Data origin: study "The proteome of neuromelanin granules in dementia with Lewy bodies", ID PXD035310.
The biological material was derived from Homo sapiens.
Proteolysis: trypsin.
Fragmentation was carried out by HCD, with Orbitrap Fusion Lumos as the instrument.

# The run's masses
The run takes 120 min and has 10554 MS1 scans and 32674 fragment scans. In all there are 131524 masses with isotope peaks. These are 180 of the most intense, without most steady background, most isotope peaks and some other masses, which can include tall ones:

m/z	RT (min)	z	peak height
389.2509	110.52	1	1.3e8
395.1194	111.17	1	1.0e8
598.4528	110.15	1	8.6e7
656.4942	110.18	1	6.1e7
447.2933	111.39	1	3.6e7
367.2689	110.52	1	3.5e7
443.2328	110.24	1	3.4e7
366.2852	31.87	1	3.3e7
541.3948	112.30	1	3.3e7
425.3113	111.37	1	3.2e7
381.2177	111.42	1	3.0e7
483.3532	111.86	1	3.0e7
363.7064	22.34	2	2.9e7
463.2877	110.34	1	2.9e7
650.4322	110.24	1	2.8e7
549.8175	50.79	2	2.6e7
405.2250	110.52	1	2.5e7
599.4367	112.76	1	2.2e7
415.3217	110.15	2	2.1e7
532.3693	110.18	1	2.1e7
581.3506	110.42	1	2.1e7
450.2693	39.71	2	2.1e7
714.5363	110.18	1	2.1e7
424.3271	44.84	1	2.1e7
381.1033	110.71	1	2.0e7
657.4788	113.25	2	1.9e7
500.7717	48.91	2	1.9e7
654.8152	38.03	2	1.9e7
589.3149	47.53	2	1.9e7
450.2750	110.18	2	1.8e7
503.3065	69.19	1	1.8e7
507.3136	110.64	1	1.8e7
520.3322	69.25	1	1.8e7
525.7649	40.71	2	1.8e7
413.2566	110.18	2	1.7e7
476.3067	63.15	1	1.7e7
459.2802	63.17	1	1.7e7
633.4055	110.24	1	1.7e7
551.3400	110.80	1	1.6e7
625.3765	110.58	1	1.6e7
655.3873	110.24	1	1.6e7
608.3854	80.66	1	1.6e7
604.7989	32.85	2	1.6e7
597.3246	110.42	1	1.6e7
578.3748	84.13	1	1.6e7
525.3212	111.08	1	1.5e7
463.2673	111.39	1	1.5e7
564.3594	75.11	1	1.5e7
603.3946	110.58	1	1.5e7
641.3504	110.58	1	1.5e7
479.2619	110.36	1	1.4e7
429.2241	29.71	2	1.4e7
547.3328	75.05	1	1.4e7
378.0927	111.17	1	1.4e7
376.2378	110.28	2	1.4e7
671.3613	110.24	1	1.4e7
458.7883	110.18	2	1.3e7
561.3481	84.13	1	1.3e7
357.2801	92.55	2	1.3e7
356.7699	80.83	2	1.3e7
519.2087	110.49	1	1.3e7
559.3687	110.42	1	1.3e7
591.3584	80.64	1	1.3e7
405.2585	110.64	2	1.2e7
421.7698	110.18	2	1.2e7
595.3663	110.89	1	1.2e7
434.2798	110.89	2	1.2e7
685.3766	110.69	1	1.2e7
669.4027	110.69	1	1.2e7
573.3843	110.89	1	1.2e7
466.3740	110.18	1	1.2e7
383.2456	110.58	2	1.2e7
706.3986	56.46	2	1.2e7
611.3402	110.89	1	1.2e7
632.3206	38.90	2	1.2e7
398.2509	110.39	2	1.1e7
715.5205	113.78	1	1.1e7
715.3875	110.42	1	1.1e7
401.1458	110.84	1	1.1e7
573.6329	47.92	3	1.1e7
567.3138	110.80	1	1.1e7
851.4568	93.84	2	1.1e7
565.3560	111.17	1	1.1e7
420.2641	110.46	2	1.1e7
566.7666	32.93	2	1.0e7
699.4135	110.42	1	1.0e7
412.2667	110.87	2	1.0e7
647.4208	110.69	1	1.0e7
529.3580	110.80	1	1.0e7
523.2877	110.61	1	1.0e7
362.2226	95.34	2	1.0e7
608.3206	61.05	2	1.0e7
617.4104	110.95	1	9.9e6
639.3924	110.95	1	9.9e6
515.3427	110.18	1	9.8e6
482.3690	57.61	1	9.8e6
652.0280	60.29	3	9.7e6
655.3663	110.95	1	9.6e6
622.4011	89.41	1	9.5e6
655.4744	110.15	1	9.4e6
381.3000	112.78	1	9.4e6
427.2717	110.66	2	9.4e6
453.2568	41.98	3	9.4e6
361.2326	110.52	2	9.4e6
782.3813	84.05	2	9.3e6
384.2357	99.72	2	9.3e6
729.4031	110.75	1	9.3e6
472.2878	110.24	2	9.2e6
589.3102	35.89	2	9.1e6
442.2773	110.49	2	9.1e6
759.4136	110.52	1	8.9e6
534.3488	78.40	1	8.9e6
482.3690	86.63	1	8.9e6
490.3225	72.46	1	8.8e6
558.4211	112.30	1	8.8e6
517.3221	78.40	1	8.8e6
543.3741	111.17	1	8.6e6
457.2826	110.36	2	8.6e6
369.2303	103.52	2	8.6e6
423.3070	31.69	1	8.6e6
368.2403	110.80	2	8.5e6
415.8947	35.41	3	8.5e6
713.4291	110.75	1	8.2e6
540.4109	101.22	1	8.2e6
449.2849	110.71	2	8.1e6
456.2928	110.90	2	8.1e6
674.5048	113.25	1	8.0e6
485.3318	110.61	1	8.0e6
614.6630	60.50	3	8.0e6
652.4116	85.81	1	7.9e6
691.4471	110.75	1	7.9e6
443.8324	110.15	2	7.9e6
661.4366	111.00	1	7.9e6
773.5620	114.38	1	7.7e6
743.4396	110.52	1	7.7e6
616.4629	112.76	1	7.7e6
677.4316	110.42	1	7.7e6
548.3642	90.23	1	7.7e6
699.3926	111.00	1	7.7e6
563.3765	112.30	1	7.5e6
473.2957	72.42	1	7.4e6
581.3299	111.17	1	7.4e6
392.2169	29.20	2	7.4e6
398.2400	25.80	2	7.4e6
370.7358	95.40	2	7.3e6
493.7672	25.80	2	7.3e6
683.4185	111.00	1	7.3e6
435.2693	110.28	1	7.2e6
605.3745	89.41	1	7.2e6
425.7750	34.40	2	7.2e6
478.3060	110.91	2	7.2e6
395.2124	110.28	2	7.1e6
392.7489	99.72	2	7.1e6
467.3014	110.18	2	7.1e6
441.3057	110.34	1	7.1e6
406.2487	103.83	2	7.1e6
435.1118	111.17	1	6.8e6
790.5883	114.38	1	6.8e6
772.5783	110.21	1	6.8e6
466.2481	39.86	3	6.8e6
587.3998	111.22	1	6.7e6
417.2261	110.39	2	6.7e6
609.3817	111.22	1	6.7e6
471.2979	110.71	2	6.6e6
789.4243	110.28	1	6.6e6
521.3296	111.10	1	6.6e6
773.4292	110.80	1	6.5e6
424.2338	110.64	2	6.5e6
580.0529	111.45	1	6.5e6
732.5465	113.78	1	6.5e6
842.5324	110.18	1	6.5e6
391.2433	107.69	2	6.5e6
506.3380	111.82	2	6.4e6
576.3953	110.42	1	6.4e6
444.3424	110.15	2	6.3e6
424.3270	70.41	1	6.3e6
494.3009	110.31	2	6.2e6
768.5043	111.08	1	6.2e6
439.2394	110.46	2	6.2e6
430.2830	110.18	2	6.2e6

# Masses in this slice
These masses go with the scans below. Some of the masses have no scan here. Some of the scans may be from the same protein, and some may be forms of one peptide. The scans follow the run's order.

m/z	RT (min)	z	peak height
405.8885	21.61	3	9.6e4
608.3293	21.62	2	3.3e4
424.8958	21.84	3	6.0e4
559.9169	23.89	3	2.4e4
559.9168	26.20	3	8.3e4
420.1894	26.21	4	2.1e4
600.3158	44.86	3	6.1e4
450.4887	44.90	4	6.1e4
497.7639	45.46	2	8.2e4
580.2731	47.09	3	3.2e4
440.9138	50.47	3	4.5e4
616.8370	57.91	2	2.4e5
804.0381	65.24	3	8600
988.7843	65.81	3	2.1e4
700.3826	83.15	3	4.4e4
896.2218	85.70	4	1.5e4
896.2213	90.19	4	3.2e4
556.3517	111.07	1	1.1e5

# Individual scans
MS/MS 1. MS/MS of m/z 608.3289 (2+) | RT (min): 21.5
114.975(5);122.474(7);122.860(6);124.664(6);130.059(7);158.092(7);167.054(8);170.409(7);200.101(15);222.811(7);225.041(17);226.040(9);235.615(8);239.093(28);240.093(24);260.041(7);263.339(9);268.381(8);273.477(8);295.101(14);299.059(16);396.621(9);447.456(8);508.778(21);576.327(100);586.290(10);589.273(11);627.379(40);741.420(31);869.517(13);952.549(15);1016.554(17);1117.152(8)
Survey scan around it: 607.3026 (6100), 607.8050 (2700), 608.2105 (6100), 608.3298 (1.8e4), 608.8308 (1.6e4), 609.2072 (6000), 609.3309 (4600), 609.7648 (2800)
Marked peaks: y5 at 627.379, y6 +N at 741.420, y7 +K at 869.517, y8 +M(ox) at 1016.554, y8²⁺ at 508.778, b2 +AQ at 200.101, b5 +M(ox)KN at 589.273, y1-NH3 at 158.092, y8-CH4SO at 952.549, parent-CH4SO²⁺ at 576.327
Assignment: AQM(ox)KNPILER
Estimated confidence: probable, 90%
Alternatives: none
Source protein: Syntaxin-binding protein 1 (STXBP1, P61764)

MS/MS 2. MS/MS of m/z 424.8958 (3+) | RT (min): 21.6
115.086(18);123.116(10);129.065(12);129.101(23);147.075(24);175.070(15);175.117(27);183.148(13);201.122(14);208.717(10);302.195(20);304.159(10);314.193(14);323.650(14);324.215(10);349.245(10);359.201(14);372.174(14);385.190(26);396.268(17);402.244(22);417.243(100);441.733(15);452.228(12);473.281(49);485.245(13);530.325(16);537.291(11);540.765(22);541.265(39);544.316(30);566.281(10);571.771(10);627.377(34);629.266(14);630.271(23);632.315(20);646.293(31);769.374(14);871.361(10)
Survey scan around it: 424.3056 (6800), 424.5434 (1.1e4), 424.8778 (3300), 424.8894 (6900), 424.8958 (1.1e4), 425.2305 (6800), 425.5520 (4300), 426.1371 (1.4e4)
Marked peaks: y1 +R at 175.117, y2 +E at 304.159, y3 +L at 417.243, y4 +I at 530.325, y5 +P at 627.377, y5²⁺ at 314.193, b1 +(cam)-A at 129.065, b5 at 646.293, b5²⁺ at 323.650, b6²⁺ +P at 372.174, b5-NH3 at 629.266, b9-NH3²⁺ at 541.265
Assignment: (cam)-AQM(ox)KNPILER
Estimated confidence: possible, 60%
Alternatives: AQM(ox)K(cam)NPILER - unlikely, 10%
Source protein: Syntaxin-binding protein 1 (STXBP1, P61764), if the peptide is right

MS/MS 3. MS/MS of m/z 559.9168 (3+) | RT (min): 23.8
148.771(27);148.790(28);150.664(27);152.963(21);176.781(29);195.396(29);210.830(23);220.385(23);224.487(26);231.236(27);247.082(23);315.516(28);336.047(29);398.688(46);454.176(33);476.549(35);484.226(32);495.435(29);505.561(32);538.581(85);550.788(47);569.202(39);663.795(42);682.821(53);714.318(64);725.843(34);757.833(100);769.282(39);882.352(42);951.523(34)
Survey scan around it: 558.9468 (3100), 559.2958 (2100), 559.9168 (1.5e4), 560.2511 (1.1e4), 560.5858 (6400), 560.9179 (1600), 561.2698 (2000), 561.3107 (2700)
Marked peaks: y3 +C(cam)M(ox)K at 454.176, y4 +D at 569.202, y6 +AE at 769.282, y10²⁺ at 663.795, y11²⁺ +T at 714.318, y11³⁺ at 476.549, y12²⁺ +S at 757.833, y12³⁺ at 505.561, b6²⁺ at 398.688, parent-CH4SO³⁺ at 538.581
Assignment: YSTHLH(cam)LAEDC(cam)M(ox)K
Estimated confidence: possible, 40%
Alternatives: YSTH(cam)LHLAEDC(cam)M(ox)K - unlikely, 35%
Source protein: Syntaxin-binding protein 1 (STXBP1, P61764), if the peptide is right

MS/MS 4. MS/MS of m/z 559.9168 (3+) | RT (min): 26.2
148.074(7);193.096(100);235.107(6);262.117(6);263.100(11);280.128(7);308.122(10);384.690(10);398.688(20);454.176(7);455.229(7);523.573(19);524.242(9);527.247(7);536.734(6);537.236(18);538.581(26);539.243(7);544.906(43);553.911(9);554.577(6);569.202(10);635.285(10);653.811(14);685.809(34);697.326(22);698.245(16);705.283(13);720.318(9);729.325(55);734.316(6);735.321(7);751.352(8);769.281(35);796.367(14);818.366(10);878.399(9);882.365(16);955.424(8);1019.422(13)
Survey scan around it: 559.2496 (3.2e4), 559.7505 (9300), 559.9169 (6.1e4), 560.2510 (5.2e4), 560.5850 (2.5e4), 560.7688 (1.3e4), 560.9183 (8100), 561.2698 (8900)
Marked peaks: y3 +C(cam)M(ox)K at 454.176, y4 +D at 569.202, y5 +E at 698.245, y6 +A at 769.281, y7 +L at 882.365, y8 +H at 1019.422, y10²⁺ +HL at 635.285, y11²⁺ +T at 685.809, y12²⁺ +S at 729.325, b2 +(cam)-YS at 308.122, b6 at 796.367, b6²⁺ at 398.688, b7²⁺ +L at 455.229, y6-CH4SO at 705.283, y7-CH4SO at 818.366, y8-CH4SO at 955.424, y11-CH4SO²⁺ at 653.811, y12-CH4SO²⁺ at 697.326, y12-H2O²⁺ at 720.318, a1 at 193.096, a2 at 280.128, parent-CH4SO³⁺ at 538.581, parent-H2O³⁺ at 553.911
Assignment: (cam)-YSTHLHLAEDC(cam)M(ox)K
Estimated confidence: probable, 85%
Alternatives: none
Source protein: Syntaxin-binding protein 1 (STXBP1, P61764)

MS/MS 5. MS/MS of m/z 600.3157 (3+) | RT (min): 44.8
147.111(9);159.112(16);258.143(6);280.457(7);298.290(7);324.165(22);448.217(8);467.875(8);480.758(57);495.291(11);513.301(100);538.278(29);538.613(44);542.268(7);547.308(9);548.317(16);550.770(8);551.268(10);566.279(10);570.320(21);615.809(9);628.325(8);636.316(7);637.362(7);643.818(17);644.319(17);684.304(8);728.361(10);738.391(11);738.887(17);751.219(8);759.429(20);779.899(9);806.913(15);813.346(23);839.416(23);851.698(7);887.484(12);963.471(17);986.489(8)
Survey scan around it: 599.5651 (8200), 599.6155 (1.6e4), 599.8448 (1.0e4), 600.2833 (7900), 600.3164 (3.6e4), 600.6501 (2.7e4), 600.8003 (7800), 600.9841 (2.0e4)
Marked peaks: y1 +K at 147.111, y5 at 513.301, y6 +D at 628.325, y8²⁺ +FK(cam) at 480.758, y9²⁺ +D at 538.278, y13²⁺ at 738.391, y14²⁺ +H at 806.913, b3 +SVH at 324.165, b6 +SLI at 637.362, b8 +SD at 839.416, b9 +F at 986.489, b11²⁺ +K(cam)D at 643.818, y5-H2O at 495.291, a2 at 159.112, int DFK(cam) at 448.217, b11²⁺ 13C at 644.319, y13²⁺ 13C at 738.887
Assignment: SVHSLISDFK(cam)DPPTAK
Estimated confidence: likely, 70%
Alternatives: none
Source protein: Syntaxin-binding protein 1 (STXBP1, P61764), if the peptide is right

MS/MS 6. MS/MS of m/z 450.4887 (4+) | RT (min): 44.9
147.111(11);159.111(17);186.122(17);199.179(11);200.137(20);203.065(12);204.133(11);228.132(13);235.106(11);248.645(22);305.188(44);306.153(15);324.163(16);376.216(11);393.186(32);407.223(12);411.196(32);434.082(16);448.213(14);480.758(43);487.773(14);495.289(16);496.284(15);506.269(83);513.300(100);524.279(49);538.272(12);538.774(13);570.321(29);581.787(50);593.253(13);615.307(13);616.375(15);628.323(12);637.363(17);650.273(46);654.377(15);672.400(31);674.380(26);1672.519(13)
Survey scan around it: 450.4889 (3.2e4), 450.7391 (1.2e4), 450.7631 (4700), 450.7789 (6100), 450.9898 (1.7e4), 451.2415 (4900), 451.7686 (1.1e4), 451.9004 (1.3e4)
Marked peaks: y1 +K at 147.111, y5 at 513.300, y6 +D at 628.323, y7²⁺ +K(cam) at 407.223, y8²⁺ +F at 480.758, y9²⁺ +D at 538.272, y10²⁺ +S at 581.787, b3 +SVH at 324.163, b4 +S at 411.196, b5 +L at 524.279, b6 +I at 637.363, y2-H2O at 200.137, y5-H2O at 495.289, b3-H2O at 306.153, b4-H2O at 393.186, b5-H2O at 506.269, a2 at 159.111, a5 at 496.284, int SD at 203.065, int DFK(cam) at 448.213, y9²⁺ 13C at 538.774
Assignment: SVHSLISDFK(cam)DPPTAK
Estimated confidence: likely, 70%
Alternatives: none
Source protein: Syntaxin-binding protein 1 (STXBP1, P61764), if the peptide is right

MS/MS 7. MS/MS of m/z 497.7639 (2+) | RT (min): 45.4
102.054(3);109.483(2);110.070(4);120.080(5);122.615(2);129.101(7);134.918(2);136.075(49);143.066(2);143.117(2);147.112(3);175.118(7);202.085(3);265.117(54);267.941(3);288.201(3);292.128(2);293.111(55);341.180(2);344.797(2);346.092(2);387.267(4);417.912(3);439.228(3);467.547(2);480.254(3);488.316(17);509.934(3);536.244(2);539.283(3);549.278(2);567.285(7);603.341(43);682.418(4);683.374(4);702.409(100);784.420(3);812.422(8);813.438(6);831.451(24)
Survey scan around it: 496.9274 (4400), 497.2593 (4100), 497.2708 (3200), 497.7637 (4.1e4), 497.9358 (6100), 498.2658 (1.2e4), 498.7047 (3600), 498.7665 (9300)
Marked peaks: y1 +R at 175.118, y2 +L at 288.201, y3 +V at 387.267, y4 +T at 488.316, y5 +D at 603.341, y6 +V at 702.409, y7 +E at 831.451, b2 +YE at 293.111, y7-H2O at 813.438, a2 at 265.117, immonium E at 102.054, immonium Y at 136.075
Assignment: YEVDTVLR
Estimated confidence: confident, 99%
Alternatives: none
Source protein: Brevican core protein (BCAN, Q96GW7)

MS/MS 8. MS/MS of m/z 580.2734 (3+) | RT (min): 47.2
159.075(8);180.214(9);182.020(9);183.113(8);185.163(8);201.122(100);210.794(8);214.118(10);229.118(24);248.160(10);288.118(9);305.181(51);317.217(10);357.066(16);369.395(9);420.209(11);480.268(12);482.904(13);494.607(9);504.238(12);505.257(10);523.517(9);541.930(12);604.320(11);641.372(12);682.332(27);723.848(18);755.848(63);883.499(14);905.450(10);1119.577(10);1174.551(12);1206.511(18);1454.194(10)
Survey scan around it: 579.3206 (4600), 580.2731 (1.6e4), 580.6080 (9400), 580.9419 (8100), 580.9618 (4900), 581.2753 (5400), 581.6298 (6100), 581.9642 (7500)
Marked peaks: y2 +TK at 248.160, y3 +D(cam) at 420.209, y7 at 905.450, y9 +TI at 1119.577, y11²⁺ +ED at 682.332, y12²⁺ +M(ox) at 755.848, y12³⁺ at 504.238, y13³⁺ +I at 541.930, b2 +DI at 229.118, b10 at 1206.511, y12-CH4SO²⁺ at 723.848, a2 at 201.122
Assignment: DIM(ox)EDTIEDKLD(cam)TK
Estimated confidence: possible, 45%
Alternatives: DIM(ox)EDTIEDKLDTK(cam) - unlikely, 10%; DIM(ox)EDTIEDK(cam)LDTK - unlikely, 5%; DIM(ox)EDTIED(cam)KLDTK - unlikely, 5%
Source protein: Syntaxin-binding protein 1 (STXBP1, P61764), if the peptide is right

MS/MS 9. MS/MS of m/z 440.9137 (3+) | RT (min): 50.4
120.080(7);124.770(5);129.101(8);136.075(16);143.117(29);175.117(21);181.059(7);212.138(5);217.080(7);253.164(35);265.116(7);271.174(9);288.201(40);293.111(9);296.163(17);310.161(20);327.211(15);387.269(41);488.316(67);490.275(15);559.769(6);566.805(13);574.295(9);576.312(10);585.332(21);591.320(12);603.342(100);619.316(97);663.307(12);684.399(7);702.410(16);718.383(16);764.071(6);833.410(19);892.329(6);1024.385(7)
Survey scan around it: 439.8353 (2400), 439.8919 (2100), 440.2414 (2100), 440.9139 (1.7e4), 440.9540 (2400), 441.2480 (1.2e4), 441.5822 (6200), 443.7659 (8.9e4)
Compared with scan 7, the neutral mass is about 326.21 Da heavier. Shared peaks include scan 7's y1, y2, y3, y4, y5 and y6. Moved by the same mass: scan 7's b2 to 619.316 (b4 here).
Marked peaks: y1 +R at 175.117, y2 +L at 288.201, y3 +V at 387.269, y4 +T at 488.316, y5 +D at 603.342, y6 +V at 702.410, b2 +(cam)-LR at 327.211, b3 +Y at 490.275, b4 +E at 619.316, b4²⁺ at 310.161, b5 +V at 718.383, b6 +D at 833.410, y2-NH3 at 271.174, y5-H2O at 585.332, y6-H2O at 684.399, y9-H2O²⁺ at 566.805, a1 at 143.117, a4 at 591.320, int DT at 217.080, int YE-CO at 265.116, int YE at 293.111, immonium Y at 136.075
Assignment: (cam)-LRYEVDTVLR
Estimated confidence: likely, 75%
Alternatives: none
Source protein: Brevican core protein (BCAN, Q96GW7), if the peptide is right

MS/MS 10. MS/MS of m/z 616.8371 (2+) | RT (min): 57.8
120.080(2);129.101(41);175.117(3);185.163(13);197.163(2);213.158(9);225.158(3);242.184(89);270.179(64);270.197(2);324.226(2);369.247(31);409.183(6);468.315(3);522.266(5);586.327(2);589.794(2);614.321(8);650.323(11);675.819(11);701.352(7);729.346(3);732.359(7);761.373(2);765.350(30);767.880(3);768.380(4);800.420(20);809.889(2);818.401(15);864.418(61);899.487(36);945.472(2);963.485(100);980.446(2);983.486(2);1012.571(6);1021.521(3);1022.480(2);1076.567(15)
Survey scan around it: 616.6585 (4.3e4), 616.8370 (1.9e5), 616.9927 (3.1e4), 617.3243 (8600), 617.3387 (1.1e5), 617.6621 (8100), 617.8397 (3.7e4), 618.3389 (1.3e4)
Marked peaks: y1 +R at 175.117, y3 +SM(ox) at 409.183, y4 +L at 522.266, y5 +Q at 650.323, y6 +D at 765.350, y7 +V at 864.418, y8 +V at 963.485, y9 +L at 1076.567, b2 +(cam)-VL at 270.179, b3 +V at 369.247, b4 +V at 468.315, y5-CH4SO at 586.327, y6-CH4SO at 701.352, y7-CH4SO at 800.420, y8-CH4SO at 899.487, y8-H2O at 945.472, y9-CH4SO at 1012.571, a1 at 129.101, a2 at 242.184, int LV-CO at 185.163, int LV at 213.158
Assignment: (cam)-VLVVDQLSM(ox)R
Estimated confidence: likely, 75%
Alternatives: none
Source protein: Syntaxin-binding protein 1 (STXBP1, P61764), if the peptide is right

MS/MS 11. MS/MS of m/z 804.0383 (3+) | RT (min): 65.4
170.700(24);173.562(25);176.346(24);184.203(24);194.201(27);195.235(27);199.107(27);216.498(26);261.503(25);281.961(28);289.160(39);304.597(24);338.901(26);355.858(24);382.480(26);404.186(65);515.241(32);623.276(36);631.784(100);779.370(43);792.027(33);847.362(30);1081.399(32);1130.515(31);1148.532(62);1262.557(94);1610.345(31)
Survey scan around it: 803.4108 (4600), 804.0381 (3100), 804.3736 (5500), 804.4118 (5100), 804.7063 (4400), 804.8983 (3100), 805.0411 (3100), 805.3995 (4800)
Marked peaks: y2 +NR at 289.160, y3 +N(deam) at 404.186, y6 +DFI at 779.370, y10 at 1262.557, y10²⁺ at 631.784, b11 at 1148.532, b10-H2O²⁺ at 515.241, b11-H2O at 1130.515, int TP at 199.107
Assignment: M(ox)YGAHLASISTPEEQDFIN(deam)NR
Estimated confidence: likely, 80%
Alternatives: MYGAH(ox)LASISTPEEQDFIN(deam)NR - unlikely, 5%
Source protein: Brevican core protein (BCAN, Q96GW7)

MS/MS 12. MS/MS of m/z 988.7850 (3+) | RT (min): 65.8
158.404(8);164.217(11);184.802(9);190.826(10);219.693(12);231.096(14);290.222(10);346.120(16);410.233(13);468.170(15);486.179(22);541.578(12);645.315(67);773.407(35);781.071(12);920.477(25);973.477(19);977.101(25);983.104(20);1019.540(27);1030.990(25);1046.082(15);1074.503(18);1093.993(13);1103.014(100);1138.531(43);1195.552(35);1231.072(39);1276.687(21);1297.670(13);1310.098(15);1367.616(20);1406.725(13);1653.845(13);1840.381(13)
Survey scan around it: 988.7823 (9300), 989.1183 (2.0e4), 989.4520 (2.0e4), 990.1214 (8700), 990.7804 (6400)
Marked peaks: y6 at 645.315, y7 +K at 773.407, y8 +F at 920.477, y9 +V at 1019.540, y12 +GTV at 1276.687, y15 +FTE at 1653.845, y17²⁺ +YE at 973.477, y18²⁺ +D at 1030.990, y19²⁺ +S at 1074.503, y20²⁺ +G at 1103.014, y21²⁺ +A at 1138.531, y22²⁺ +N at 1195.552, y23²⁺ +A at 1231.072, y25²⁺ +GT at 1310.098, y26²⁺ +D at 1367.616, b2 +TE at 231.096, b3 +D at 346.120, b5-H2O at 486.179, parent-NH3³⁺ at 983.104
Assignment: TEDGTANAGSDYEFTEGTVVFKPGDTQK
Estimated confidence: confident, 99%
Alternatives: none
Source protein: Sodium/calcium exchanger 1 (SLC8A1, P32418)

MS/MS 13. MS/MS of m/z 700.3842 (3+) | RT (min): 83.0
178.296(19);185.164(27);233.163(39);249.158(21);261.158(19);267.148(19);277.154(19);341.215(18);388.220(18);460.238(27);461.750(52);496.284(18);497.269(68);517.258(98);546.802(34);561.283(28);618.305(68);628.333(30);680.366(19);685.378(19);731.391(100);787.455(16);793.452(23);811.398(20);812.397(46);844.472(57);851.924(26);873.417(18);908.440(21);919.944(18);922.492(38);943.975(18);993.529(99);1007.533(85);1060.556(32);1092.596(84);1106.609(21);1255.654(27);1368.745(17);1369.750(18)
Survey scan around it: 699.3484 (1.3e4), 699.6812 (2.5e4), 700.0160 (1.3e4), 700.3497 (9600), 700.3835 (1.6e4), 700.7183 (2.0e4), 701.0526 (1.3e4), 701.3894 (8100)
Marked peaks: y4 at 517.258, y5 +T at 618.305, y6 +I at 731.391, y7 +L at 844.472, y8 +Y at 1007.533, y9 +V at 1106.609, b4 at 496.284, b6 +PS at 680.366, b7 +L at 793.452, b8 +E at 922.492, b8²⁺ at 461.750, b9 +A at 993.529, b9²⁺ at 497.269, b10 +V at 1092.596, b10²⁺ at 546.802, b11 +Y at 1255.654, b11²⁺ at 628.333, b12 +L at 1368.745, b7-H2O²⁺ at 388.220, int YL-CO at 249.158, int YL at 277.154, b12 13C at 1369.750
Assignment: REPLPSLEAVYLITPSE(cam)K
Estimated confidence: likely, 65%
Alternatives: REPLPSLEAVYLITPSEK(cam) - unlikely, 5%
Source protein: Syntaxin-binding protein 1 (STXBP1, P61764), if the peptide is right

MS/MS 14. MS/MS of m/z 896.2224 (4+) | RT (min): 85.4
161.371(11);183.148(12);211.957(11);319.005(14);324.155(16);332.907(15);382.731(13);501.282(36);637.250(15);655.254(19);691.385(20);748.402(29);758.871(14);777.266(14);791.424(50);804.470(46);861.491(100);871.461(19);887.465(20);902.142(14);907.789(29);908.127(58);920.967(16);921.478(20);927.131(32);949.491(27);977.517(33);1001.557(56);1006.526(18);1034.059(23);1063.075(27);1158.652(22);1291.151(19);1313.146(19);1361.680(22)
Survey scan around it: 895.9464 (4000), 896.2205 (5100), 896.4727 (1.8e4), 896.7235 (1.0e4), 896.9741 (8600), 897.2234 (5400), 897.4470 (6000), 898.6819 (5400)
Marked peaks: nothing assigned
Assignment: not identified

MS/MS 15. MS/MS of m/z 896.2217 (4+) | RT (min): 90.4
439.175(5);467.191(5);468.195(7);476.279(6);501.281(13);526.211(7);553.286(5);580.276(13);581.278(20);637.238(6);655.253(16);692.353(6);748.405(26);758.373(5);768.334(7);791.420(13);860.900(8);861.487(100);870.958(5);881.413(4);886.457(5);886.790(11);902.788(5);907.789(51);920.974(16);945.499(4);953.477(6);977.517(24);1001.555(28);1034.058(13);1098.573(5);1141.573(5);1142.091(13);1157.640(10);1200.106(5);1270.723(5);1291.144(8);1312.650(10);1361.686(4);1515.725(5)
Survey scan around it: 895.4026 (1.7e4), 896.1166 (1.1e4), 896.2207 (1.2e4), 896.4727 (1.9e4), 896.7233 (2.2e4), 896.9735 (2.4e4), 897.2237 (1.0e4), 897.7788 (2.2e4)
Marked peaks: y4 at 476.279, y6 +TD at 692.353, y7 +V at 791.420, y9 +PI at 1001.555, y9²⁺ at 501.281, y11 +GV at 1157.640, y12 +L at 1270.723, y17²⁺ at 920.974, y18²⁺ +I at 977.517, y19²⁺ +I at 1034.058, y20²⁺ +E at 1098.573, y21²⁺ +S at 1142.091, y24²⁺ +PED at 1312.650, y25³⁺ +P at 907.789, b6 at 748.405, b7 +I at 861.487, b13 at 1515.725, b13²⁺ at 758.373, b23²⁺ at 1291.144, int PPED at 439.175, int PPEDS at 526.211, int PPEDSE at 655.253
Assignment: (cam)-LIQHAQIPPEDSEIITNM(ox)AHLGVPIVTDSTLR
Estimated confidence: unlikely, 20%
Alternatives: LIQH(cam)AQIPPEDSEIITNM(ox)AHLGVPIVTDSTLR - unlikely, 15%
Source protein: Syntaxin-binding protein 1 (STXBP1, P61764), if the peptide is right

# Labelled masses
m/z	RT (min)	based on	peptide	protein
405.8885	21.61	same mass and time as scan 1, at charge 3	AQM(ox)KNPILER	STXBP1
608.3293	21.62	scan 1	AQM(ox)KNPILER	STXBP1
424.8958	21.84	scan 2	(cam)-AQM(ox)KNPILER (uncertain)	STXBP1, if the peptide is right
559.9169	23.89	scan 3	YSTHLH(cam)LAEDC(cam)M(ox)K (only a guess)	STXBP1, if the peptide is right
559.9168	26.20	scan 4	(cam)-YSTHLHLAEDC(cam)M(ox)K	STXBP1
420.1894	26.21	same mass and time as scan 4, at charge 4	(cam)-YSTHLHLAEDC(cam)M(ox)K	STXBP1
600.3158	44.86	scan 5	SVHSLISDFK(cam)DPPTAK (uncertain)	STXBP1, if the peptide is right
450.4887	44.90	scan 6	SVHSLISDFK(cam)DPPTAK (uncertain)	STXBP1, if the peptide is right
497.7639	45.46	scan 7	YEVDTVLR	BCAN
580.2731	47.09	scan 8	DIM(ox)EDTIEDKLD(cam)TK (only a guess)	STXBP1, if the peptide is right
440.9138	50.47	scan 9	(cam)-LRYEVDTVLR (uncertain)	BCAN, if the peptide is right
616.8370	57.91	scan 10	(cam)-VLVVDQLSM(ox)R (uncertain)	STXBP1, if the peptide is right
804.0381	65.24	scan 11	M(ox)YGAHLASISTPEEQDFIN(deam)NR (site uncertain)	BCAN
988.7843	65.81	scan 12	TEDGTANAGSDYEFTEGTVVFKPGDTQK	SLC8A1
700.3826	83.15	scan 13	REPLPSLEAVYLITPSE(cam)K (uncertain)	STXBP1, if the peptide is right
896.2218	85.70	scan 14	unknown	-
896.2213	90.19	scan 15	(cam)-LIQHAQIPPEDSEIITNM(ox)AHLGVPIVTDSTLR (only a guess)	STXBP1, if the peptide is right
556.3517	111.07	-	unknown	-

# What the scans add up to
- Scans 1 and 4: 2 peptides of Syntaxin-binding protein 1 (STXBP1, P61764). These scans cover residues 162-171 and 344-356 of its 594 residues. Scans 2, 3, 5, 6, 8, 10, 13 and 15 may belong here too.
- Scans 7 and 11: 2 peptides of Brevican core protein (BCAN, Q96GW7). These scans cover residues 718-738 and 834-841 of its 911 residues. Scan 9 may belong here too.